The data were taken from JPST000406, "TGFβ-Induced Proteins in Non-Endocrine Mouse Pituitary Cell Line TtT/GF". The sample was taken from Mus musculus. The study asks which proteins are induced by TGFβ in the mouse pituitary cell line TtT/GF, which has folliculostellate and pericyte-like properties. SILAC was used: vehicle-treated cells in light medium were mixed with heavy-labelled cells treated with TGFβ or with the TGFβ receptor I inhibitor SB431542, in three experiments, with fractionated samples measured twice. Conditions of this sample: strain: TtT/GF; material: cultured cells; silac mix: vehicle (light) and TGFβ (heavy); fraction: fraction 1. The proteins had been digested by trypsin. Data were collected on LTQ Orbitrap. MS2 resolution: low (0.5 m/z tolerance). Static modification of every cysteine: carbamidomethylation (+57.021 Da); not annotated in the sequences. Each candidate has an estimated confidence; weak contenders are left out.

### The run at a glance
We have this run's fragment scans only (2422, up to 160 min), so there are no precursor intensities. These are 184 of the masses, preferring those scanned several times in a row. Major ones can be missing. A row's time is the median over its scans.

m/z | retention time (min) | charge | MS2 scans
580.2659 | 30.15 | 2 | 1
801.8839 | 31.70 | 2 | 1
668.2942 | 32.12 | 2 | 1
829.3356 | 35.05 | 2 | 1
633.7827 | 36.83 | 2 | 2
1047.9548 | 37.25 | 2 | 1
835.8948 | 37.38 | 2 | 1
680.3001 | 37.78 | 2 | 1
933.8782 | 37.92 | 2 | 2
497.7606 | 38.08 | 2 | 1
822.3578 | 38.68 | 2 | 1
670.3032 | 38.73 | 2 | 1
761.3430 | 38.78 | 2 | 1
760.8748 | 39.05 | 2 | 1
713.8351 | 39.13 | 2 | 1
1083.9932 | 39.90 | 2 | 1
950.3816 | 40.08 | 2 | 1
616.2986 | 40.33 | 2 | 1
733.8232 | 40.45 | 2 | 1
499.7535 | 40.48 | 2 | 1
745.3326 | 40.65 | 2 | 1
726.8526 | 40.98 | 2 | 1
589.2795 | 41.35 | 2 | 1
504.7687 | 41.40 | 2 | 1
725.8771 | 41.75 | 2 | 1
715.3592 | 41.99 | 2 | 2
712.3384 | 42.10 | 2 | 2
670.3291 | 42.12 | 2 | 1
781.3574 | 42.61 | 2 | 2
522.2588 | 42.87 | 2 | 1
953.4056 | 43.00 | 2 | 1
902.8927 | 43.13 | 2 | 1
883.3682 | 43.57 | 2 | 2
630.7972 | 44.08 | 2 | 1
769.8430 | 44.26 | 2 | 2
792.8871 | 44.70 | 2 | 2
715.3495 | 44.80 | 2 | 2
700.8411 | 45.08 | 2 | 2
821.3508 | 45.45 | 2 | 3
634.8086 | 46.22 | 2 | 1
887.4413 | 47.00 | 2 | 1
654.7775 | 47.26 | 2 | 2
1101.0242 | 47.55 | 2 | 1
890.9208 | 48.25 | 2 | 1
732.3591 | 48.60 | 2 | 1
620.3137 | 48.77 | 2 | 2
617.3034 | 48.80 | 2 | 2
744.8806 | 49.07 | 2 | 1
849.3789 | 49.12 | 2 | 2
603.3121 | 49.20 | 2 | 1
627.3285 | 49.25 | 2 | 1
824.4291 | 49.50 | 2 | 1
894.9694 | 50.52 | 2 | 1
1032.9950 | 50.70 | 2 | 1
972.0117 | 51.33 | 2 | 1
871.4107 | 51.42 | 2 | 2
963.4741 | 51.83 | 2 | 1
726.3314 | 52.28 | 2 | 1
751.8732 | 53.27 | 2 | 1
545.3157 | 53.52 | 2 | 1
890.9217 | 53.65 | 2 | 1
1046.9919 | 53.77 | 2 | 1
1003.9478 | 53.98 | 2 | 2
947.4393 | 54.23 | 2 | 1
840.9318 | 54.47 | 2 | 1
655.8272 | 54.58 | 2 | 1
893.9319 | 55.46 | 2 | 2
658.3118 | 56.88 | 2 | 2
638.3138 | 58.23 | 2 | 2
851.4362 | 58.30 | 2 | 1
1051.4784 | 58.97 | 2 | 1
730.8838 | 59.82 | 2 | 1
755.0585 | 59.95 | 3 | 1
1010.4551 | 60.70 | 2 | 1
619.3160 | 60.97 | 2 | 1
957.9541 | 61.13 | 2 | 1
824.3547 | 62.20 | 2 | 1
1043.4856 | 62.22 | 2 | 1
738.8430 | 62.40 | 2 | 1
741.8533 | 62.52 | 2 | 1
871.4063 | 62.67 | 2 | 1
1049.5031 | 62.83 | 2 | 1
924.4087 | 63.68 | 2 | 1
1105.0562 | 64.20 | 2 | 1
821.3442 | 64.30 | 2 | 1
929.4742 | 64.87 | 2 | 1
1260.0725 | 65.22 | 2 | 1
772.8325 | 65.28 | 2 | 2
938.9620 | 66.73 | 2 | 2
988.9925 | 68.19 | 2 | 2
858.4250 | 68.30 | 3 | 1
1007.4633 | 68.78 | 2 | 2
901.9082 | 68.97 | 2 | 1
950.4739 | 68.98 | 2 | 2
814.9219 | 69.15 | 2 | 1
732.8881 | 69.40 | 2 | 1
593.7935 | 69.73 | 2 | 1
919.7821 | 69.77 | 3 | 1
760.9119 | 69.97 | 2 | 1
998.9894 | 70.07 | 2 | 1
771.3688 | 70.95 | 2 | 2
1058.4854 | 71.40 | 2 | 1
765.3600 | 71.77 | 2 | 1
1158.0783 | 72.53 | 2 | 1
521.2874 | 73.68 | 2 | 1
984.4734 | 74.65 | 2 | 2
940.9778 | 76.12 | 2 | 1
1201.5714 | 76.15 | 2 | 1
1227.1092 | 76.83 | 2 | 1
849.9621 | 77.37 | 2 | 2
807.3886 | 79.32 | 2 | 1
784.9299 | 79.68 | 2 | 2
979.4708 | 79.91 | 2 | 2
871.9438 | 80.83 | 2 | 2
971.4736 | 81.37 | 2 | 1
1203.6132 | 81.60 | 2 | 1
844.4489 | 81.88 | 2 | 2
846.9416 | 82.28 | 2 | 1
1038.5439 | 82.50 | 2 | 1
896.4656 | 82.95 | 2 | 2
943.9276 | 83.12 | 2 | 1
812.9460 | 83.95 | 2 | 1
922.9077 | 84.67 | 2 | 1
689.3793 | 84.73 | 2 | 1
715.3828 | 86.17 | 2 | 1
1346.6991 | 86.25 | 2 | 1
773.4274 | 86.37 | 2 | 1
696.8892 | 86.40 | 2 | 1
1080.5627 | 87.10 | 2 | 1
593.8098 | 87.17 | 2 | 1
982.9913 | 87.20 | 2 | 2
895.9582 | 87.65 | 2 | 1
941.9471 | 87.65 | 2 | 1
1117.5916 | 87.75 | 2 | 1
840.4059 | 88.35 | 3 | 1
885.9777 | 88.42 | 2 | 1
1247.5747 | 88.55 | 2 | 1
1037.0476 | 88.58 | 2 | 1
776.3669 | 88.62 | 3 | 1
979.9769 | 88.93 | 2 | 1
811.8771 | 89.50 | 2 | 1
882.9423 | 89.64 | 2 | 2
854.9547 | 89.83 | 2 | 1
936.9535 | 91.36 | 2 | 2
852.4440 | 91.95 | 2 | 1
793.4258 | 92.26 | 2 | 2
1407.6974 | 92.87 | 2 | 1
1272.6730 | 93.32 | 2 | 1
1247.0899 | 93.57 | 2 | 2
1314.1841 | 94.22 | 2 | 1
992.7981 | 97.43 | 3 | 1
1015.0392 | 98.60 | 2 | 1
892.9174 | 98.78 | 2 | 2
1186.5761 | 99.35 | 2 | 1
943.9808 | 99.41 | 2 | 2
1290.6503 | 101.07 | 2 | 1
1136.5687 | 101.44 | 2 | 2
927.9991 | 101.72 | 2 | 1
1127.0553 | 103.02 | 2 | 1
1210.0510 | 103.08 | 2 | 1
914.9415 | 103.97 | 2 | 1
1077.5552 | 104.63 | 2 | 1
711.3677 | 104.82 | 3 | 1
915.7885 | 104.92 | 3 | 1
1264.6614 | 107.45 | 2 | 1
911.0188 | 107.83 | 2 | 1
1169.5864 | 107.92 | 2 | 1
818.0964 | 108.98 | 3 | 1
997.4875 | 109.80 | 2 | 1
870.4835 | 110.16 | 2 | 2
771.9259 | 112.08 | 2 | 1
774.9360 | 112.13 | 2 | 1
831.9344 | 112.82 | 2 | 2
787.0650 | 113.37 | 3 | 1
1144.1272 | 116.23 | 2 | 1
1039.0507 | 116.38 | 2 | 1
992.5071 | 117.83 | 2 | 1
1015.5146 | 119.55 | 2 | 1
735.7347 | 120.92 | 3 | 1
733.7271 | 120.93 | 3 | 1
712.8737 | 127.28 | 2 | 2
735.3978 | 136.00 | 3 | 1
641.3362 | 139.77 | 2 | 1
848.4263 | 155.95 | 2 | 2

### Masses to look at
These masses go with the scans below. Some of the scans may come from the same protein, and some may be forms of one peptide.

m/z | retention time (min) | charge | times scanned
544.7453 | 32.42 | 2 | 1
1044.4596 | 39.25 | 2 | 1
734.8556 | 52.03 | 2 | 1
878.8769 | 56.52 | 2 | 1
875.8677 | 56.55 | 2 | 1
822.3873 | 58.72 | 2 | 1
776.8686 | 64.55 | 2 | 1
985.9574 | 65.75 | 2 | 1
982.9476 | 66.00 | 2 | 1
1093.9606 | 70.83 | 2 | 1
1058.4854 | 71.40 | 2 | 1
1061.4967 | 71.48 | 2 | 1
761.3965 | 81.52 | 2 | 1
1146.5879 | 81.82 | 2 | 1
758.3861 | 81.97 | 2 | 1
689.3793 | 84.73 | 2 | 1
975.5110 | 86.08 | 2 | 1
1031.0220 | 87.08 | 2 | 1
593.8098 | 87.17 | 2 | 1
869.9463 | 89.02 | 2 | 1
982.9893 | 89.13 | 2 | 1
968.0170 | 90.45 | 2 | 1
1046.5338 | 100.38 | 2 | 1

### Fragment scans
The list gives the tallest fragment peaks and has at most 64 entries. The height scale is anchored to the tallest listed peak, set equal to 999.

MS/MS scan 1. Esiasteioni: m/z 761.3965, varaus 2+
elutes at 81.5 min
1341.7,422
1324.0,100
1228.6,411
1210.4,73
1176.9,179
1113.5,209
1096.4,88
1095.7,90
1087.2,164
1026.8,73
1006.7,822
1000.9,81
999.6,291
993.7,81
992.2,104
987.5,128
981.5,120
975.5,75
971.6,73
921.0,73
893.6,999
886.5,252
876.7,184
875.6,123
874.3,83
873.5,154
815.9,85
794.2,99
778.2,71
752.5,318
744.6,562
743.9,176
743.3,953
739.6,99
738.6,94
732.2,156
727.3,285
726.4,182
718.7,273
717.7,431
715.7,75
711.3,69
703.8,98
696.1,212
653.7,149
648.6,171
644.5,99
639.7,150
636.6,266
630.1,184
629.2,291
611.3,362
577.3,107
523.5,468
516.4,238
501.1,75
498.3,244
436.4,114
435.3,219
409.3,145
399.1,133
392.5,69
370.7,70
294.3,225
First choice: DTEGLIQEINDLR[+6.0201]
Probability correct: 99%
Close rivals: none
What each peak is: 294.3 = y2+; 409.3 = y3+; 523.5 = y4+; 636.6 = y5+; 893.6 = y7+; 1006.7 = y8+; 1176.9 = y10+; 653.7 = y11++; 516.4 = b5+; 629.2 = b6+; 886.5 = b8+; 999.6 = b9+; 1113.5 = b10+; 1228.6 = b11+; 1341.7 = b12+; 875.6 = y7-H2O+; 498.3 = b5-H2O+; 611.3 = b6-H2O+; 981.5 = b9-H2O+; 1095.7 = b10-H2O+; 971.6 = a9+; 752.5 = parent-H2O++

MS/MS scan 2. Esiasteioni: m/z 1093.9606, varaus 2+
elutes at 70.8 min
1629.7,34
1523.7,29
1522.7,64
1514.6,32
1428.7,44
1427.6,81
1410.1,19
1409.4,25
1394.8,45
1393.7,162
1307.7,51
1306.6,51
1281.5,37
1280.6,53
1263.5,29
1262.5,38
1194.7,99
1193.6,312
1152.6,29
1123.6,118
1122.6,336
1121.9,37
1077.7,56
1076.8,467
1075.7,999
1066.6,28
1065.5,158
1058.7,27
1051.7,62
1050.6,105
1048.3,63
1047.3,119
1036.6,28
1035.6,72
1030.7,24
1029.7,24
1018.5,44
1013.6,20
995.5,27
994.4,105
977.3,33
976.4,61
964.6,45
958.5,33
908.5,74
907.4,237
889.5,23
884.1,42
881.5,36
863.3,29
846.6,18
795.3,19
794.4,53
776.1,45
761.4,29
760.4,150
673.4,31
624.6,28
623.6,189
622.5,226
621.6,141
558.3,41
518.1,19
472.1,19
First choice: SGEEDFESLASQFSDCSSAK[+6.0201]
Probability correct: 99%
Close rivals: none
What each peak is: 558.3 = y5+; 673.4 = y6+; 760.4 = y7+; 907.4 = y8+; 1035.6 = y9+; 1122.6 = y10+; 1193.6 = y11+; 1306.6 = y12+; 1393.7 = y13+; 1522.7 = y14+; 1050.6 = y19++; 518.1 = b5+; 794.4 = b7+; 881.5 = b8+; 994.4 = b9+; 1065.5 = b10+; 1152.6 = b11+; 1280.6 = b12+; 1427.6 = b13+; 1514.6 = b14+; 1629.7 = b15+; 889.5 = y8-H2O+; 1018.5 = y9-NH3+; 863.3 = b8-H2O+; 976.4 = b9-H2O+; 1262.5 = b12-H2O+; 761.4 = y7+ iso1; 795.3 = b7+ iso1; 908.5 = y8+ iso1; 977.3 = b9-H2O+ iso1; 995.5 = b9+ iso1; 1036.6 = y9+ iso1; 1066.6 = b10+ iso1; 1123.6 = y10+ iso1; 1194.7 = y11+ iso1; 1281.5 = b12+ iso1; 1307.7 = y12+ iso1; 1394.8 = y13+ iso1; 1428.7 = b13+ iso1; 1523.7 = y14+ iso1

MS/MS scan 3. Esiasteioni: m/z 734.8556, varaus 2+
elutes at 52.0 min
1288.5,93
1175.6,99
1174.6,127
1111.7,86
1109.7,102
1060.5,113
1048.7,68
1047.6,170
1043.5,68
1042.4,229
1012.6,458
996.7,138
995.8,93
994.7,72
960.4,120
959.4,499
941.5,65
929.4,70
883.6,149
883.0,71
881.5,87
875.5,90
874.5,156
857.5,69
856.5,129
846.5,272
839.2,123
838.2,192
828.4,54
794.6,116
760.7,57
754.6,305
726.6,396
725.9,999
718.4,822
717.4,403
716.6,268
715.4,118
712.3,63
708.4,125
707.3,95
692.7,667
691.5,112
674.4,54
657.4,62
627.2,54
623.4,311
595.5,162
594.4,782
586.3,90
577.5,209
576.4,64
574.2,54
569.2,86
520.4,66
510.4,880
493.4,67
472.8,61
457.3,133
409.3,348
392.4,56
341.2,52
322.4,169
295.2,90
First choice: IDEVEEMLTNNR[+6.0201]
Probability correct: 99%
Close rivals: none
What each peak is: 295.2 = y2+; 409.3 = y3+; 510.4 = y4+; 623.4 = y5+; 754.6 = y6+; 883.6 = y7+; 1012.6 = y8+; 1111.7 = y9+; 457.3 = b4+; 586.3 = b5+; 715.4 = b6+; 846.5 = b7+; 959.4 = b8+; 1060.5 = b9+; 1174.6 = b10+; 392.4 = y3-NH3+; 493.4 = y4-NH3+; 994.7 = y8-H2O+; 341.2 = b3-NH3+; 828.4 = b7-H2O+; 941.5 = b8-H2O+; 725.9 = parent-H2O++; 960.4 = b8+ iso1; 1175.6 = b10+ iso1

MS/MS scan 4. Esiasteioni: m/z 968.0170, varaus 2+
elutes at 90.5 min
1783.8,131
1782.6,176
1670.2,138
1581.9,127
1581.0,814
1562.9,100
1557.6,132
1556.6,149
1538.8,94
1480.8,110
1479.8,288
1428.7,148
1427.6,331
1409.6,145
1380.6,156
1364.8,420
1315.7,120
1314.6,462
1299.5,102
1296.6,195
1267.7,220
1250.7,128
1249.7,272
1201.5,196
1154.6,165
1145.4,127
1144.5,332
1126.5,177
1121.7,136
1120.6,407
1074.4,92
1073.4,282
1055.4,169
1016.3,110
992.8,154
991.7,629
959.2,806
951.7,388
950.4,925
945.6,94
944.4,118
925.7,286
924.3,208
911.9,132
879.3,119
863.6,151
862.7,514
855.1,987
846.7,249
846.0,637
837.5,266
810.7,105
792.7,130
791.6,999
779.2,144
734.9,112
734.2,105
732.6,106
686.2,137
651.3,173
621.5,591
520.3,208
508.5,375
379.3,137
First choice: LLQTDDEEEAGLLELLK[+6.0201]
Probability correct: 99%
Close rivals: none
What each peak is: 379.3 = y3+; 508.5 = y4+; 621.5 = y5+; 791.6 = y7+; 862.7 = y8+; 991.7 = y9+; 1120.6 = y10+; 1249.7 = y11+; 1364.8 = y12+; 1479.8 = y13+; 1581.0 = y14+; 855.1 = y15++; 911.9 = y16++; 686.2 = b6+; 944.4 = b8+; 1073.4 = b9+; 1144.5 = b10+; 1201.5 = b11+; 1314.6 = b12+; 1427.6 = b13+; 1556.6 = b14+; 1562.9 = y14-H2O+; 1055.4 = b9-H2O+; 1126.5 = b10-H2O+; 1296.6 = b12-H2O+; 1409.6 = b13-H2O+; 1538.8 = b14-H2O+; 959.2 = parent-H2O++; 792.7 = y7+ iso1; 863.6 = y8+ iso1; 992.8 = y9+ iso1; 1074.4 = b9+ iso1; 1121.7 = y10+ iso1; 1145.4 = b10+ iso1; 1250.7 = y11+ iso1; 1315.7 = b12+ iso1; 1428.7 = b13+ iso1; 1480.8 = y13+ iso1; 1557.6 = b14+ iso1; 1581.9 = y14+ iso1

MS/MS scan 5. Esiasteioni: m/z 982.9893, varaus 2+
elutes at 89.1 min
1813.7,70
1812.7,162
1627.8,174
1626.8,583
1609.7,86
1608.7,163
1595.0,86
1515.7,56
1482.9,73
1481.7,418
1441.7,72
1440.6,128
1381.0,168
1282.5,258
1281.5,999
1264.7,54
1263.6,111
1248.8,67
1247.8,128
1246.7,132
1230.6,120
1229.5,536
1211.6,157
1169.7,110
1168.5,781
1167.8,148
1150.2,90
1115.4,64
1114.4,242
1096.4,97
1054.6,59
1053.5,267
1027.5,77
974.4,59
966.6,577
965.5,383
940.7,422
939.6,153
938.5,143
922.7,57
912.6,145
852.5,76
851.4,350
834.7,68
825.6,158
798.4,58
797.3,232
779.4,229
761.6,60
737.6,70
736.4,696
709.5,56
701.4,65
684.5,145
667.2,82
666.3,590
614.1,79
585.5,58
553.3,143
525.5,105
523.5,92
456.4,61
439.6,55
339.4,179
First choice: AGEIITVLDDSDPNWWK[+6.0201]
Probability correct: 99%
Close rivals: none
What each peak is: 339.4 = y2+; 525.5 = y3+; 736.4 = y5+; 851.4 = y6+; 938.5 = y7+; 1053.5 = y8+; 1168.5 = y9+; 1281.5 = y10+; 1381.0 = y11+; 1481.7 = y12+; 1595.0 = y13+; 585.5 = b6+; 684.5 = b7+; 797.3 = b8+; 912.6 = b9+; 1027.5 = b10+; 1114.4 = b11+; 1229.5 = b12+; 1440.6 = b14+; 1626.8 = b15+; 1812.7 = b16+; 1263.6 = y10-H2O+; 666.3 = b7-H2O+; 779.4 = b8-H2O+; 1096.4 = b11-H2O+; 1211.6 = b12-H2O+; 1608.7 = b15-H2O+; 456.4 = a5+; 667.2 = b7-H2O+ iso1; 737.6 = y5+ iso1; 798.4 = b8+ iso1; 852.5 = y6+ iso1; 1054.6 = y8+ iso1; 1115.4 = b11+ iso1; 1169.7 = y9+ iso1; 1230.6 = b12+ iso1; 1282.5 = y10+ iso1; 1441.7 = b14+ iso1; 1482.9 = y12+ iso1; 1609.7 = b15-H2O+ iso1; 1627.8 = b15+ iso1; 1813.7 = b16+ iso1

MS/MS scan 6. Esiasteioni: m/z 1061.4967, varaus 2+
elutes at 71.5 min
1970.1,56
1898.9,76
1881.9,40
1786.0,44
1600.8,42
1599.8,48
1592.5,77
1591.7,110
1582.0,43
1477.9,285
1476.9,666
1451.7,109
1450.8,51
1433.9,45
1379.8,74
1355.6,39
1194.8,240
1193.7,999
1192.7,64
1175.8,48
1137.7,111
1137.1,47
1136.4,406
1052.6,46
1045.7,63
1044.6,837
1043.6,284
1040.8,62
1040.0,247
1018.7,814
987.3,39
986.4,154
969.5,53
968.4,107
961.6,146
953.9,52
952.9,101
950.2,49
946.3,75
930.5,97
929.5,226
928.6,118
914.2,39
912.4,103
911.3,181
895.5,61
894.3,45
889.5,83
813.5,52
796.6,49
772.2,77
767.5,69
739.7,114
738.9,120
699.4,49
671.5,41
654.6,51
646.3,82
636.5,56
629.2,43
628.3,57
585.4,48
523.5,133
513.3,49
First choice: EATNDDPWGPSGQLMGEIAK[+6.0201]
Probability correct: 99%
Close rivals: none
What each peak is: 523.5 = y5+; 654.6 = y6+; 767.5 = y7+; 895.5 = y8+; 1136.4 = y11+; 1193.7 = y12+; 1379.8 = y13+; 1476.9 = y14+; 738.9 = y14++; 1591.7 = y15+; 796.6 = y15++; 961.6 = y18++; 646.3 = b6+; 929.5 = b8+; 986.4 = b9+; 1355.6 = b13+; 1599.8 = b15+; 1786.0 = b17+; 1898.9 = b18+; 1970.1 = b19+; 636.5 = y6-H2O+; 1175.8 = y12-H2O+; 513.3 = b5-H2O+; 628.3 = b6-H2O+; 968.4 = b9-H2O+; 1450.8 = b14-H2O+; 1451.7 = b14-NH3+; 1881.9 = b18-NH3+; 911.3 = y17++ or b8-H2O+; 952.9 = y9+ or y18-H2O++; 1052.6 = parent-H2O++; 930.5 = b8+ iso1; 987.3 = b9+ iso1; 1194.8 = y12+ iso1; 1477.9 = y14+ iso1; 1592.5 = y15+ iso1; 1600.8 = b15+ iso1

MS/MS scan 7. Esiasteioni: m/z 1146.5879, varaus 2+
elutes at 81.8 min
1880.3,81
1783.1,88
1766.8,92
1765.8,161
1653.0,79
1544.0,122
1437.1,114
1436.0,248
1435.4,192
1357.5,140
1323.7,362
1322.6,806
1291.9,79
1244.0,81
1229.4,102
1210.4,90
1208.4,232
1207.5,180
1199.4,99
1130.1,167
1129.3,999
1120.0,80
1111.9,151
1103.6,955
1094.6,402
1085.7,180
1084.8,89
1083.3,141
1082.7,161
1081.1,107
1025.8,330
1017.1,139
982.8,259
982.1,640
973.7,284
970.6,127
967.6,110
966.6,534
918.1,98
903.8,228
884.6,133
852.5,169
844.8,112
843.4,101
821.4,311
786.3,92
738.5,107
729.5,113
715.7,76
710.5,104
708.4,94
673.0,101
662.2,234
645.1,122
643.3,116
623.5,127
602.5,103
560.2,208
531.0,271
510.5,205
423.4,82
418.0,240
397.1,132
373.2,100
First choice: EISPDTTLLDLQNNDISELR[+6.0201]
Probability correct: 99%
Close rivals: none
What each peak is: 423.4 = y3+; 510.5 = y4+; 623.5 = y5+; 738.5 = y6+; 852.5 = y7+; 966.6 = y8+; 1094.6 = y9+; 1207.5 = y10+; 1322.6 = y11+; 662.2 = y11++; 1436.0 = y12+; 982.1 = y17++; 1025.8 = y18++; 643.3 = b6+; 970.6 = b9+; 1085.7 = b10+; 1783.1 = b16+; 1653.0 = b15-NH3+; 1765.8 = b16-NH3+; 967.6 = y8+ iso1; 1323.7 = y11+ iso1; 1437.1 = y12+ iso1; 1766.8 = b16-NH3+ iso1

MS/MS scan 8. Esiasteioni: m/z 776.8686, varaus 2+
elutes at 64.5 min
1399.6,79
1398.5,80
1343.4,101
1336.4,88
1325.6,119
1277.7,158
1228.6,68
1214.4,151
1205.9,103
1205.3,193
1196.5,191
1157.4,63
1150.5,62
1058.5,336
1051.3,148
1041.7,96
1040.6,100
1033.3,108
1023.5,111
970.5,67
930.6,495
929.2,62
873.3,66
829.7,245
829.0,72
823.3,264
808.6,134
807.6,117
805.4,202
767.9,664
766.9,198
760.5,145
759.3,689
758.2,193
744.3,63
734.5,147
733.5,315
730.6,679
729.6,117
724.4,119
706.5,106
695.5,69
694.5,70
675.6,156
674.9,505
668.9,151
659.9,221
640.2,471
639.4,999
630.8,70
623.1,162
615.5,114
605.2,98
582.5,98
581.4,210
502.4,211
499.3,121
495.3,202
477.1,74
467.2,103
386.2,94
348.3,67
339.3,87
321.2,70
First choice: TDMFQTVDLYEGK[+6.0201]
Probability correct: 99%
Close rivals: none
What each peak is: 339.3 = y3+; 502.4 = y4+; 615.5 = y5+; 730.6 = y6+; 829.7 = y7+; 930.6 = y8+; 1058.5 = y9+; 668.9 = y11++; 348.3 = b3+; 495.3 = b4+; 623.1 = b5+; 724.4 = b6+; 823.3 = b7+; 321.2 = y3-H2O+; 1040.6 = y9-H2O+; 477.1 = b4-H2O+; 605.2 = b5-H2O+; 805.4 = b7-H2O+; 1196.5 = b10-H2O+; 1325.6 = b11-H2O+; 467.2 = a4+; 767.9 = parent-H2O++

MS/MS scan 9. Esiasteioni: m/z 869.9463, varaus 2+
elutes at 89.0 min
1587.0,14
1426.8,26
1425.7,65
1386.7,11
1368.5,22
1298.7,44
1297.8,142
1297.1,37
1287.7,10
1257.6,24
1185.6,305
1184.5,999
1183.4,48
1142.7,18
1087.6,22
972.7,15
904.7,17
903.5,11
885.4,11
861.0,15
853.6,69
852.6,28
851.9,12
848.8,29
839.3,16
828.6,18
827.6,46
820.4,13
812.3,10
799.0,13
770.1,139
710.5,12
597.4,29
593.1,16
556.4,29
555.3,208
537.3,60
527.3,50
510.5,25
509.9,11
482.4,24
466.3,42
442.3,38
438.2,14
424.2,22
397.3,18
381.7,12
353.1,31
First choice: AELGALPDDFIDSLEK[+6.0201]
Probability correct: 99%
Close rivals: none
What each peak is: 482.4 = y4+; 597.4 = y5+; 1087.6 = y9+; 1184.5 = y10+; 1297.8 = y11+; 1368.5 = y12+; 1425.7 = y13+; 770.1 = y14++; 442.3 = b5+; 555.3 = b6+; 1257.6 = b12+; 353.1 = b4-H2O+; 424.2 = b5-H2O+; 537.3 = b6-H2O+; 527.3 = a6+; 556.4 = b6+ iso1; 1185.6 = y10+ iso1; 1298.7 = y11+ iso1; 1426.8 = y13+ iso1

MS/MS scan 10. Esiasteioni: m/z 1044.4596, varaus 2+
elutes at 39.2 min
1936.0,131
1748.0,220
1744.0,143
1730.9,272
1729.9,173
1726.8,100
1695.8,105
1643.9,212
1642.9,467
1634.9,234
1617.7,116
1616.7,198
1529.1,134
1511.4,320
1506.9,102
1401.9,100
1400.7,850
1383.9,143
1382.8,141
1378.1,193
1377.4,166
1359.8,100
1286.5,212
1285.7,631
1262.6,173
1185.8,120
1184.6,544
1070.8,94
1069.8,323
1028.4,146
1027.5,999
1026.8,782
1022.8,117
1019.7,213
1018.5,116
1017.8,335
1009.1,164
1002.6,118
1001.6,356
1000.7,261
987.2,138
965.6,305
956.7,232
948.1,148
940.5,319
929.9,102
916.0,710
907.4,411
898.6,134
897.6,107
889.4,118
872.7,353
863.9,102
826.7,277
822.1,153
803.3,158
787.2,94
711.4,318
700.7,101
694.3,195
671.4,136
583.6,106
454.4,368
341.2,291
First choice: ASVSTNQDTDENDQELGMK[+6.0201]
Probability correct: 99%
Close rivals: none
What each peak is: 341.2 = y3+; 454.4 = y4+; 583.6 = y5+; 711.4 = y6+; 826.7 = y7+; 940.5 = y8+; 1069.8 = y9+; 1184.6 = y10+; 1285.7 = y11+; 1400.7 = y12+; 1642.9 = y14+; 822.1 = y14++; 1744.0 = y15+; 872.7 = y15++; 916.0 = y16++; 965.6 = y17++; 1009.1 = y18++; 803.3 = b8+; 1019.7 = b10+; 1262.6 = b12+; 1377.4 = b13+; 1634.9 = b15+; 1748.0 = b16+; 1936.0 = b18+; 1382.8 = y12-H2O+; 1726.8 = y15-NH3+; 956.7 = y17-H2O++; 671.4 = b7-NH3+; 1001.6 = b10-H2O+; 1359.8 = b13-H2O+; 1616.7 = b15-H2O+; 1729.9 = b16-H2O+; 1730.9 = b16-NH3+; 1070.8 = y9+ iso1; 1286.5 = y11+ iso1; 1401.9 = y12+ iso1; 1643.9 = y14+ iso1

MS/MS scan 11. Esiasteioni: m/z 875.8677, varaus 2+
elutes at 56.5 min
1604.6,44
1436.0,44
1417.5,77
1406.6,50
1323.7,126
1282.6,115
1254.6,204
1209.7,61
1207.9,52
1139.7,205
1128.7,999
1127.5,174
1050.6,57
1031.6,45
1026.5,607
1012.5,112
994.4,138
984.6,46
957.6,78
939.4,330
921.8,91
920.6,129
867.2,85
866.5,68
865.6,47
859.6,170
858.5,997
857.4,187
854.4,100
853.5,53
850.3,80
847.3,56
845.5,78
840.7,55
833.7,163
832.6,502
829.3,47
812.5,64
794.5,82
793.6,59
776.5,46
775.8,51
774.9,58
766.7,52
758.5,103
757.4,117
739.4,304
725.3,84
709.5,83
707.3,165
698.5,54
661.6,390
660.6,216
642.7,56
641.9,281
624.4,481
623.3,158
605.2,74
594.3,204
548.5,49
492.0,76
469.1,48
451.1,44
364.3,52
First choice: EGFYDLSAEDPYGCK
Probability correct: 99%
Close rivals: none
What each peak is: 364.3 = y3+; 624.4 = y5+; 739.4 = y6+; 939.4 = y8+; 1026.5 = y9+; 1139.7 = y10+; 1254.6 = y11+; 709.5 = y12++; 725.3 = b6+; 812.5 = b7+; 1012.5 = b9+; 1127.5 = b10+; 850.3 = y7-H2O+; 594.3 = b5-H2O+; 707.3 = b6-H2O+; 794.5 = b7-H2O+; 865.6 = b8-H2O+; 866.5 = b8-NH3+; 867.2 = parent-H2O++

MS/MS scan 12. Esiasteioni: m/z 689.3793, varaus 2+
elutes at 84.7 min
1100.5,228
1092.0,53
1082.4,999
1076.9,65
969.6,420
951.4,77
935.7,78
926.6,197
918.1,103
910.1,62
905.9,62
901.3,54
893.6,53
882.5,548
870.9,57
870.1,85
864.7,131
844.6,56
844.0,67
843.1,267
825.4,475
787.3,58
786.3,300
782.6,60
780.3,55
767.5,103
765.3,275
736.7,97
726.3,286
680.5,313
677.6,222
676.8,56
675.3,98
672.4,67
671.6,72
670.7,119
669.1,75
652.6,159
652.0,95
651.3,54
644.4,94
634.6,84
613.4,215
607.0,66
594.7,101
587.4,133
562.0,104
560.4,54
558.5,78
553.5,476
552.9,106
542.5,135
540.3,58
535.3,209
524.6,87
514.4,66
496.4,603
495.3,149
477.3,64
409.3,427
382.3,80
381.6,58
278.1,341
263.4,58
First choice: DLDVAVLVGSMPR[+6.0201]
Probability correct: 99%
Close rivals: none
What each peak is: 278.1 = y2+; 409.3 = y3+; 496.4 = y4+; 553.5 = y5+; 652.6 = y6+; 765.3 = y7+; 935.7 = y9+; 514.4 = b5+; 613.4 = b6+; 726.3 = b7+; 825.4 = b8+; 882.5 = b9+; 969.6 = b10+; 1100.5 = b11+; 535.3 = y5-H2O+; 1082.4 = b11-H2O+; 864.7 = y8+ or b9-H2O+; 680.5 = parent-H2O++

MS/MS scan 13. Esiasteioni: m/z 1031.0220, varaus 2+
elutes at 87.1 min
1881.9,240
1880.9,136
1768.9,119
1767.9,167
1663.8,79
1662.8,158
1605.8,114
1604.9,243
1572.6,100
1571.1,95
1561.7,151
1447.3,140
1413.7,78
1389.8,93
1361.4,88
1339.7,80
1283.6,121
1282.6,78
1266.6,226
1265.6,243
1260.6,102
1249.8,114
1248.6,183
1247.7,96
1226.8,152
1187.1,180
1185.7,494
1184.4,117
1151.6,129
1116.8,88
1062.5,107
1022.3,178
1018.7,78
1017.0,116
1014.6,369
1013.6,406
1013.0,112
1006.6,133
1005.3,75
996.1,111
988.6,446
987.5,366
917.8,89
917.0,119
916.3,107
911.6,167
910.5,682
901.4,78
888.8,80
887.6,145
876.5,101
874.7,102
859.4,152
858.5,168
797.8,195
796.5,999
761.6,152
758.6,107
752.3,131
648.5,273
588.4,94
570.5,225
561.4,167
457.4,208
First choice: LDVATDNFFQNPELYIR[+6.0201]
Probability correct: 99%
Close rivals: none
What each peak is: 457.4 = y3+; 570.5 = y4+; 796.5 = y6+; 910.5 = y7+; 1185.7 = y9+; 1561.7 = y12+; 1662.8 = y13+; 917.0 = y15++; 876.5 = b8+; 1151.6 = b10+; 1265.6 = b11+; 1604.9 = b14+; 1767.9 = b15+; 1880.9 = b16+; 1006.6 = b9-NH3+; 1247.7 = b11-H2O+; 1248.6 = b11-NH3+; 858.5 = b8-H2O+ or y14-H2O++; 1022.3 = parent-H2O++; 911.6 = y7+ iso1; 1249.8 = b11-NH3+ iso1; 1266.6 = b11+ iso1; 1605.8 = b14+ iso1; 1663.8 = y13+ iso1; 1768.9 = b15+ iso1

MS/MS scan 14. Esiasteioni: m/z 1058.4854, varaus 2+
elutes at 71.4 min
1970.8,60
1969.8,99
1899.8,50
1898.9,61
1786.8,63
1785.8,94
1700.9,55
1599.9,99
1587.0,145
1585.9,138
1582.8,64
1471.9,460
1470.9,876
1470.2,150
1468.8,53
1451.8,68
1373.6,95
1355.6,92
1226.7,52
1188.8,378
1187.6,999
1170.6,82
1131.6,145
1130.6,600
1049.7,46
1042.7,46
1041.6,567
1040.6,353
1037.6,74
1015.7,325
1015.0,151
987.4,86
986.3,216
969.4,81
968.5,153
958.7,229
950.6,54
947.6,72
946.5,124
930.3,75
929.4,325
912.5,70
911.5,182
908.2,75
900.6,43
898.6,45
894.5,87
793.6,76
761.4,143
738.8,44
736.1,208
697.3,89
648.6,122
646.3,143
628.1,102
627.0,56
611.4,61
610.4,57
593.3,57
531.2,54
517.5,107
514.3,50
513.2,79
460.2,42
Against scan 6, this peptide measures about 6.02 Da lighter. Shared peaks include that scan's b6+, b8+, b9+, b13+, b15+, b17+ and b19+. Moved by the same mass: scan 6's y6+ to 648.6, y7+ to 761.4, y11+ to 1130.6, y12+ to 1187.6, y13+ to 1373.6.
First choice: EATNDDPWGPSGQLMGEIAK
Probability correct: 99%
Close rivals: none
What each peak is: 460.2 = y4+; 648.6 = y6+; 761.4 = y7+; 946.5 = y9+; 1130.6 = y11+; 1187.6 = y12+; 1373.6 = y13+; 1470.9 = y14+; 736.1 = y14++; 1585.9 = y15+; 793.6 = y15++; 1700.9 = y16+; 908.2 = y17++; 958.7 = y18++; 531.2 = b5+; 646.3 = b6+; 929.4 = b8+; 986.3 = b9+; 1355.6 = b13+; 1468.8 = b14+; 1599.9 = b15+; 1785.8 = b17+; 1969.8 = b19+; 513.2 = b5-H2O+; 628.1 = b6-H2O+; 911.5 = b8-H2O+; 968.5 = b9-H2O+; 1451.8 = b14-NH3+; 1582.8 = b15-NH3+; 517.5 = y5+ or y10++; 1170.6 = b11+ or y12-NH3+; 1049.7 = parent-H2O++; 930.3 = b8+ iso1; 947.6 = y9+ iso1; 987.4 = b9+ iso1; 1131.6 = y11+ iso1; 1188.8 = y12+ iso1; 1471.9 = y14+ iso1; 1587.0 = y15+ iso1; 1786.8 = b17+ iso1; 1970.8 = b19+ iso1

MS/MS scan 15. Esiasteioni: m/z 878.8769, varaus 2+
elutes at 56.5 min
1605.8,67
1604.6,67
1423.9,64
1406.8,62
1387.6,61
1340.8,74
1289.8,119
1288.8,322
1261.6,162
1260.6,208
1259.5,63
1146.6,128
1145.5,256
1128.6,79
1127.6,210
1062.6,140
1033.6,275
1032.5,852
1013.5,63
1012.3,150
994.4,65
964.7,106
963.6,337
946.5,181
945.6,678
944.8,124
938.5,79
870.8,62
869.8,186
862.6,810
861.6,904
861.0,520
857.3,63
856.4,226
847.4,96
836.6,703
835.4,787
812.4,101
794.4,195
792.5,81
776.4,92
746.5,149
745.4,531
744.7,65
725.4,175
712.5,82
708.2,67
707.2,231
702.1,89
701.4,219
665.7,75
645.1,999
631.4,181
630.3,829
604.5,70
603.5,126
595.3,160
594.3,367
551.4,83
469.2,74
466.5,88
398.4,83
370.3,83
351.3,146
Relative to scan 11, this peptide measures about 6.02 Da heavier. The peaks in common include that scan's b6+, b7+ and b9+. Moved by the same mass: that scan's y3+ to 370.3, y5+ to 630.3, y6+ to 745.4, y8+ to 945.6, y9+ to 1032.5.
First choice: EGFYDLSAEDPYGCK[+6.0201]
Probability correct: 99%
Close rivals: none
What each peak is: 370.3 = y3+; 630.3 = y5+; 745.4 = y6+; 945.6 = y8+; 1032.5 = y9+; 1145.5 = y10+; 1260.6 = y11+; 712.5 = y12++; 725.4 = b6+; 812.4 = b7+; 1012.3 = b9+; 1387.6 = b12+; 1604.6 = b14+; 856.4 = y7-H2O+; 1406.8 = y12-NH3+; 594.3 = b5-H2O+; 707.2 = b6-H2O+; 794.4 = b7-H2O+; 994.4 = b9-H2O+; 469.2 = a4+; 1127.6 = b10+ or y10-H2O+; 869.8 = parent-H2O++; 595.3 = b5-H2O+ iso1; 631.4 = y5+ iso1; 708.2 = b6-H2O+ iso1; 746.5 = y6+ iso1; 946.5 = y8+ iso1; 1013.5 = b9+ iso1; 1033.6 = y9+ iso1; 1146.6 = y10+ iso1; 1261.6 = y11+ iso1; 1605.8 = b14+ iso1

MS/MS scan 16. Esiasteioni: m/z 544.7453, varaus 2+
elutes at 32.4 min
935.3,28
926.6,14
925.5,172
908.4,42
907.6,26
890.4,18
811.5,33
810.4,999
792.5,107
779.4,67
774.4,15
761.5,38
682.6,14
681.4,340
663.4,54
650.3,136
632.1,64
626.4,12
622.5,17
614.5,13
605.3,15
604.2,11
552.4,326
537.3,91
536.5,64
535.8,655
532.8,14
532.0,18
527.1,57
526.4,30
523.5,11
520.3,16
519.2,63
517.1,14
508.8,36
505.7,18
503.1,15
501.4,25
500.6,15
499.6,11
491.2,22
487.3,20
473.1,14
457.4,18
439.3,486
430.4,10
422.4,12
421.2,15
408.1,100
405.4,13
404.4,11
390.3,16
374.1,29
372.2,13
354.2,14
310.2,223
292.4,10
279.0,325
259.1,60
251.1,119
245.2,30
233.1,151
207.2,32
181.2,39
First choice: YDEELEER[+6.0201]
Probability correct: 99%
Close rivals: none
What each peak is: 181.2 = y1+; 310.2 = y2+; 439.3 = y3+; 552.4 = y4+; 681.4 = y5+; 810.4 = y6+; 925.5 = y7+; 279.0 = b2+; 408.1 = b3+; 537.3 = b4+; 650.3 = b5+; 779.4 = b6+; 663.4 = y5-H2O+; 907.6 = y7-H2O+; 519.2 = b4-H2O+; 761.5 = b6-H2O+; 251.1 = a2+; 535.8 = parent-H2O++; 520.3 = b4-H2O+ iso1; 682.6 = y5+ iso1; 811.5 = y6+ iso1; 926.6 = y7+ iso1

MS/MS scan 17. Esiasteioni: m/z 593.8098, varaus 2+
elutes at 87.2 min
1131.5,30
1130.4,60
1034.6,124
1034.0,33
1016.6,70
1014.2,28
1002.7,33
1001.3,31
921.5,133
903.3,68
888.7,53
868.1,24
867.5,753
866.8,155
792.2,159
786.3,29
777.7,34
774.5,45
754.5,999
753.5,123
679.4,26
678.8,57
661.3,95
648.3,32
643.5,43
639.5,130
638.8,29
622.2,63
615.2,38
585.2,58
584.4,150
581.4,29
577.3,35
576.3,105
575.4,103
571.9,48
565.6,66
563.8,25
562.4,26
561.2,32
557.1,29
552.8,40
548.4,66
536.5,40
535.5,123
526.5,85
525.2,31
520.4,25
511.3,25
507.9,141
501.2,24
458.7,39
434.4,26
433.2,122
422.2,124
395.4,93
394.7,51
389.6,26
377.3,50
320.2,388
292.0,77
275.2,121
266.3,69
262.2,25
First choice: DGFIDLMELK[+6.0201]
Probability correct: 99%
Close rivals: none
What each peak is: 266.3 = y2+; 395.4 = y3+; 526.5 = y4+; 639.5 = y5+; 754.5 = y6+; 867.5 = y7+; 507.9 = y8++; 320.2 = b3+; 433.2 = b4+; 548.4 = b5+; 661.3 = b6+; 921.5 = b8+; 1034.6 = b9+; 774.5 = b7-H2O+; 1016.6 = b9-H2O+; 520.4 = a5+

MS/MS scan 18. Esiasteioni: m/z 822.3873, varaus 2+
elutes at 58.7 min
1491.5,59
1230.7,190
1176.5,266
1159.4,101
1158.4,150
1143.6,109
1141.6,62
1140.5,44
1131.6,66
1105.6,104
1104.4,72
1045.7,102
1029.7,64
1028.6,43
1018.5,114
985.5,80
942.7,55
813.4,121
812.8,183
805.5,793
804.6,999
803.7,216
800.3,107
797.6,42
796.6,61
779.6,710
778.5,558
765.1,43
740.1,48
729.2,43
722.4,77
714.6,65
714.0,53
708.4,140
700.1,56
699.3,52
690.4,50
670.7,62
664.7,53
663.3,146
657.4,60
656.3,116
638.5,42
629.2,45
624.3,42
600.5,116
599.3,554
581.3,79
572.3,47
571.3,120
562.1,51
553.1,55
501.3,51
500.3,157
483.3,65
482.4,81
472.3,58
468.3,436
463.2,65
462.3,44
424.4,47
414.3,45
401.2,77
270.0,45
First choice: DLGQSNSDLDMPFAK[+6.0201]
Probability correct: 99%
Close rivals: none
What each peak is: 468.3 = y4+; 599.3 = y5+; 714.6 = y6+; 1029.7 = y9+; 1143.6 = y10+; 1230.7 = y11+; 708.4 = y13++; 765.1 = y14++; 1045.7 = b10+; 1176.5 = b11+; 1491.5 = b14+; 581.3 = y5-H2O+; 800.3 = b8-NH3+; 1028.6 = b10-NH3+; 1158.4 = b11-H2O+; 813.4 = parent-H2O++; 600.5 = y5+ iso1; 1159.4 = b11-H2O+ iso1

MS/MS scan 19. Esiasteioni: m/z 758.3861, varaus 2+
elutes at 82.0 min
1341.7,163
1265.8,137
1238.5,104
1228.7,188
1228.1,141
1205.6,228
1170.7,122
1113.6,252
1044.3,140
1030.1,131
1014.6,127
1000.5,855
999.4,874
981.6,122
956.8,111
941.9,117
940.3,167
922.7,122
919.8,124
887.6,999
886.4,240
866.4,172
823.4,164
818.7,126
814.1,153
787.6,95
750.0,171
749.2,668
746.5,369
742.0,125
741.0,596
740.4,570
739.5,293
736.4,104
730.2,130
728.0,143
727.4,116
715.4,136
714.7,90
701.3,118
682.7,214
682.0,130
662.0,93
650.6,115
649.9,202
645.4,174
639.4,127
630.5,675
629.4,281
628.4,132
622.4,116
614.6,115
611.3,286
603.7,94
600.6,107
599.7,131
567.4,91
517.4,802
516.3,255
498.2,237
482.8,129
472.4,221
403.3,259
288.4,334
Compared with scan 1, this peptide measures about 6.02 Da lighter. Recurring here: scan 1's b5+, b6+, b8+, b10+, b11+ and b12+. Shifted by that mass: scan 1's y2+ to 288.4, y4+ to 517.4, y5+ to 630.5, y7+ to 887.6, y10+ to 1170.7.
First choice: DTEGLIQEINDLR
Probability correct: 99%
Close rivals: none
What each peak is: 288.4 = y2+; 517.4 = y4+; 630.5 = y5+; 887.6 = y7+; 1170.7 = y10+; 650.6 = y11++; 701.3 = y12++; 516.3 = b5+; 629.4 = b6+; 886.4 = b8+; 1113.6 = b10+; 1228.7 = b11+; 1341.7 = b12+; 498.2 = b5-H2O+; 611.3 = b6-H2O+; 739.5 = b7-H2O+; 740.4 = b7-NH3+; 981.6 = b9-H2O+; 403.3 = y3+ or b4+; 749.2 = parent-H2O++

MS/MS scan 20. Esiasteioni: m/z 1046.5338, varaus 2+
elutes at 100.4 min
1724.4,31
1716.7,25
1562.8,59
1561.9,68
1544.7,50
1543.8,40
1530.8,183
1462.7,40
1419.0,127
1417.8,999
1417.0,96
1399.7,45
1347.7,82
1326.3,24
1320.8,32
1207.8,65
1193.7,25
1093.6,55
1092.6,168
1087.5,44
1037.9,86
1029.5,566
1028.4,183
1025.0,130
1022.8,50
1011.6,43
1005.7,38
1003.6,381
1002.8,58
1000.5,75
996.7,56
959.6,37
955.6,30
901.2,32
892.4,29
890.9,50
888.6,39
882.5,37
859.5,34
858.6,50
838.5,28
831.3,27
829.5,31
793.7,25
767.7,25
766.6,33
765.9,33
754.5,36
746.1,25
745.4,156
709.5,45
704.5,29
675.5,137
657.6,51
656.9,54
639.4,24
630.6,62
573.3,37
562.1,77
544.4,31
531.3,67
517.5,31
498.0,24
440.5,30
First choice: FLDGELPLDSFIDVYQSK[+6.0201]
Probability correct: 99%
Close rivals: none
What each peak is: 531.3 = y4+; 745.4 = y6+; 858.6 = y7+; 1005.7 = y8+; 1092.6 = y9+; 1320.8 = y11+; 1417.8 = y12+; 709.5 = y12++; 1530.8 = y13+; 675.5 = b6+; 1000.5 = b9+; 1087.5 = b10+; 1347.7 = b12+; 1462.7 = b13+; 1561.9 = b14+; 1399.7 = y12-H2O+; 754.5 = b7-H2O+; 1543.8 = b14-H2O+; 1037.9 = parent-H2O++; 859.5 = y7+ iso1; 1093.6 = y9+ iso1; 1562.8 = b14+ iso1

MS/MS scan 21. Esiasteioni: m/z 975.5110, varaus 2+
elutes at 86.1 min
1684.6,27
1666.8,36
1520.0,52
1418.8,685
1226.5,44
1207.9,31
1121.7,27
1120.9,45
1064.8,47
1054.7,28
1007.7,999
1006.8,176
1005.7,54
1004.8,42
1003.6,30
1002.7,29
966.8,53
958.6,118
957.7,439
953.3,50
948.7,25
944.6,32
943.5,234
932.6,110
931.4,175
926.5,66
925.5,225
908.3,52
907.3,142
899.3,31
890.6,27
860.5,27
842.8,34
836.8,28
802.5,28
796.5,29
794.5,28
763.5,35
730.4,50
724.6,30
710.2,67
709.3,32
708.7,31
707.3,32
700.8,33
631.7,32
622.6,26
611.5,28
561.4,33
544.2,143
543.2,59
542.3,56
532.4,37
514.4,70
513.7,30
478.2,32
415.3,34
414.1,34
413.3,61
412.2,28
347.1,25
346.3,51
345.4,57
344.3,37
First choice: EGDETPNSIPADIVFVIK[+6.0201]
Probability correct: 90%
Close rivals: none
What each peak is: 611.5 = y5+; 724.6 = y6+; 1007.7 = y9+; 1120.9 = y10+; 1207.9 = y11+; 1418.8 = y13+; 710.2 = y13++; 1520.0 = y14+; 532.4 = b5+; 943.5 = b9+; 1226.5 = b12+; 413.3 = b4-H2O+; 514.4 = b5-H2O+; 925.5 = b9-H2O+; 1666.8 = b16-H2O+; 802.5 = a8+; 944.6 = b9+ iso1; 1121.7 = y10+ iso1

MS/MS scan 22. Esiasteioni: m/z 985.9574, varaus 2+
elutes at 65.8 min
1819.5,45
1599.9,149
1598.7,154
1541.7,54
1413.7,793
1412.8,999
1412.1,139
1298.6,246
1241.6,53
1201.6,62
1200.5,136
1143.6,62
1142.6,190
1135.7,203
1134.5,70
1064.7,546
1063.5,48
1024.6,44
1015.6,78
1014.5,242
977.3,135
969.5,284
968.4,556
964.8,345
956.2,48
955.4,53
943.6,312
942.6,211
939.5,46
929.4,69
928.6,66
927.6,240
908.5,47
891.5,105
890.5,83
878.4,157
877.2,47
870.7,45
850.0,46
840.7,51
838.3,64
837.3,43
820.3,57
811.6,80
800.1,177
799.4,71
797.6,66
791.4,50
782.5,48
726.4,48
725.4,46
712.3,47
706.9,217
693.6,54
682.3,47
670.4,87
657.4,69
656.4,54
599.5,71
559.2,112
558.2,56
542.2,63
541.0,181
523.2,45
First choice: ESGVGEPDWSGAEAGEFLK[+6.0201]
Probability correct: 99%
Close rivals: none
What each peak is: 599.5 = y5+; 670.4 = y6+; 799.4 = y7+; 927.6 = y9+; 1014.5 = y10+; 1200.5 = y11+; 1412.8 = y13+; 706.9 = y13++; 1541.7 = y14+; 1598.7 = y15+; 800.1 = y15++; 878.4 = y17++; 559.2 = b6+; 656.4 = b7+; 1298.6 = y12-NH3+; 939.5 = b9-H2O+; 929.4 = a9+; 977.3 = parent-H2O++; 928.6 = y9+ iso1; 1015.6 = y10+ iso1; 1201.6 = y11+ iso1; 1413.7 = y13+ iso1; 1599.9 = y15+ iso1

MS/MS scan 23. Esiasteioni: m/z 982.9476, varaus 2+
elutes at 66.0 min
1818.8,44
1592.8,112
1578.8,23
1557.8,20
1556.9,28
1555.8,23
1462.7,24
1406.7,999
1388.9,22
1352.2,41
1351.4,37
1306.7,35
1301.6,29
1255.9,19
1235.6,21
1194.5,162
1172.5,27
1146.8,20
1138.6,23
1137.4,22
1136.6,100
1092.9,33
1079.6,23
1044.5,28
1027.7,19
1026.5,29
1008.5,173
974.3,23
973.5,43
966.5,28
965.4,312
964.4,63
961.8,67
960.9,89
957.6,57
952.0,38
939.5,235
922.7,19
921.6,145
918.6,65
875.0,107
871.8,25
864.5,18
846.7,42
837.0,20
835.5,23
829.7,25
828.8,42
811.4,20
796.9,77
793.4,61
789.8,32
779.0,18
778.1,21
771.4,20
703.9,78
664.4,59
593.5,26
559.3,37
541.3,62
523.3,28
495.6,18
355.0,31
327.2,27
Against scan 22, this peptide measures about 6.02 Da lighter. The peaks in common include scan 22's b6+. Shifted by that mass: that scan's y5+ to 593.5, y6+ to 664.4, y7+ to 793.4, y9+ to 921.6, y10+ to 1008.5.
First choice: ESGVGEPDWSGAEAGEFLK
Probability correct: 99%
Close rivals: none
What each peak is: 593.5 = y5+; 664.4 = y6+; 793.4 = y7+; 864.5 = y8+; 921.6 = y9+; 1008.5 = y10+; 1194.5 = y11+; 1406.7 = y13+; 703.9 = y13++; 1592.8 = y15+; 796.9 = y15++; 875.0 = y17++; 918.6 = y18++; 559.3 = b6+; 771.4 = b8+; 1044.5 = b10+; 1172.5 = b12+; 1301.6 = b13+; 541.3 = b6-H2O+; 939.5 = b9-H2O+; 1026.5 = b10-H2O+; 922.7 = y9+ iso1

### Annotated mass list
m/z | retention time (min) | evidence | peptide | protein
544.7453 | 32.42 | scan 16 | YDEELEER[+6.0201] | Tagln
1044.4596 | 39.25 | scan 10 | ASVSTNQDTDENDQELGMK[+6.0201] | Tnks1bp1
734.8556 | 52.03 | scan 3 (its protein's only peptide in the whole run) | IDEVEEMLTNNR[+6.0201] | Ndufs2 (rests on one peptide)
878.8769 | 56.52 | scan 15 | EGFYDLSAEDPYGCK[+6.0201] | Lamb1
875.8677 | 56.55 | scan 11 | EGFYDLSAEDPYGCK | Lamb1
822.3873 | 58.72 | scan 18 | DLGQSNSDLDMPFAK[+6.0201] | Ppfibp1
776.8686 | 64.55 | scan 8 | TDMFQTVDLYEGK[+6.0201] | Tagln
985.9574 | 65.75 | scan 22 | ESGVGEPDWSGAEAGEFLK[+6.0201] | Tnks1bp1
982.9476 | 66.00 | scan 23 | ESGVGEPDWSGAEAGEFLK | Tnks1bp1
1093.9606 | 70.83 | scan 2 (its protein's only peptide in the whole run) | SGEEDFESLASQFSDCSSAK[+6.0201] | Pin1 (rests on one peptide)
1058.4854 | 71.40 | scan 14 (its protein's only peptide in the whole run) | EATNDDPWGPSGQLMGEIAK | Clint1 (rests on one peptide)
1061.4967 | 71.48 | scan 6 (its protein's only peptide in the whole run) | EATNDDPWGPSGQLMGEIAK[+6.0201] | Clint1 (rests on one peptide)
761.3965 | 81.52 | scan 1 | DTEGLIQEINDLR[+6.0201] | Ppfibp1
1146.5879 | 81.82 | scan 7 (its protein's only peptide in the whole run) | EISPDTTLLDLQNNDISELR[+6.0201] | Bgn (rests on one peptide)
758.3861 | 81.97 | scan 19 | DTEGLIQEINDLR | Ppfibp1
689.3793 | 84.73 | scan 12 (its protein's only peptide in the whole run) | DLDVAVLVGSMPR[+6.0201] | Mdh1 (rests on one peptide)
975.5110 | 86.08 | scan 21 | EGDETPNSIPADIVFVIK[+6.0201] | Dnajb4
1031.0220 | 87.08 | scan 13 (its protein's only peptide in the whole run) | LDVATDNFFQNPELYIR[+6.0201] | Dcun1d1 (rests on one peptide)
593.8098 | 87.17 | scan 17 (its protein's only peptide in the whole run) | DGFIDLMELK[+6.0201] | Efhd1 (or a close relative) (rests on one peptide)
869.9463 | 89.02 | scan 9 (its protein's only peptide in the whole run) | AELGALPDDFIDSLEK[+6.0201] | Nln (rests on one peptide)
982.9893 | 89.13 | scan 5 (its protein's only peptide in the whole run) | AGEIITVLDDSDPNWWK[+6.0201] | Stam (rests on one peptide)
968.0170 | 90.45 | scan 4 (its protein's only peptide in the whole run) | LLQTDDEEEAGLLELLK[+6.0201] | Cse1l (rests on one peptide)
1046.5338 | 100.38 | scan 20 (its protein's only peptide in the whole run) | FLDGELPLDSFIDVYQSK[+6.0201] | Vps37b (rests on one peptide)

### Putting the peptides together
- Scans 1, 18 and 19: 2 peptides of Liprin-beta-1 (Ppfibp1, Q8C8U0). These scans cover residues 199-211 and 591-605 of its 969 residues.
- Scans 8 and 16: 2 peptides of Transgelin (Tagln, P37804). These scans cover residues 22-29 and 109-121 of its 201 residues.
- Scans 10, 22 and 23: 2 peptides of 182 kDa tankyrase-1-binding protein (Tnks1bp1, P58871). These scans cover residues 886-904 and 1245-1263 of its 1720 residues.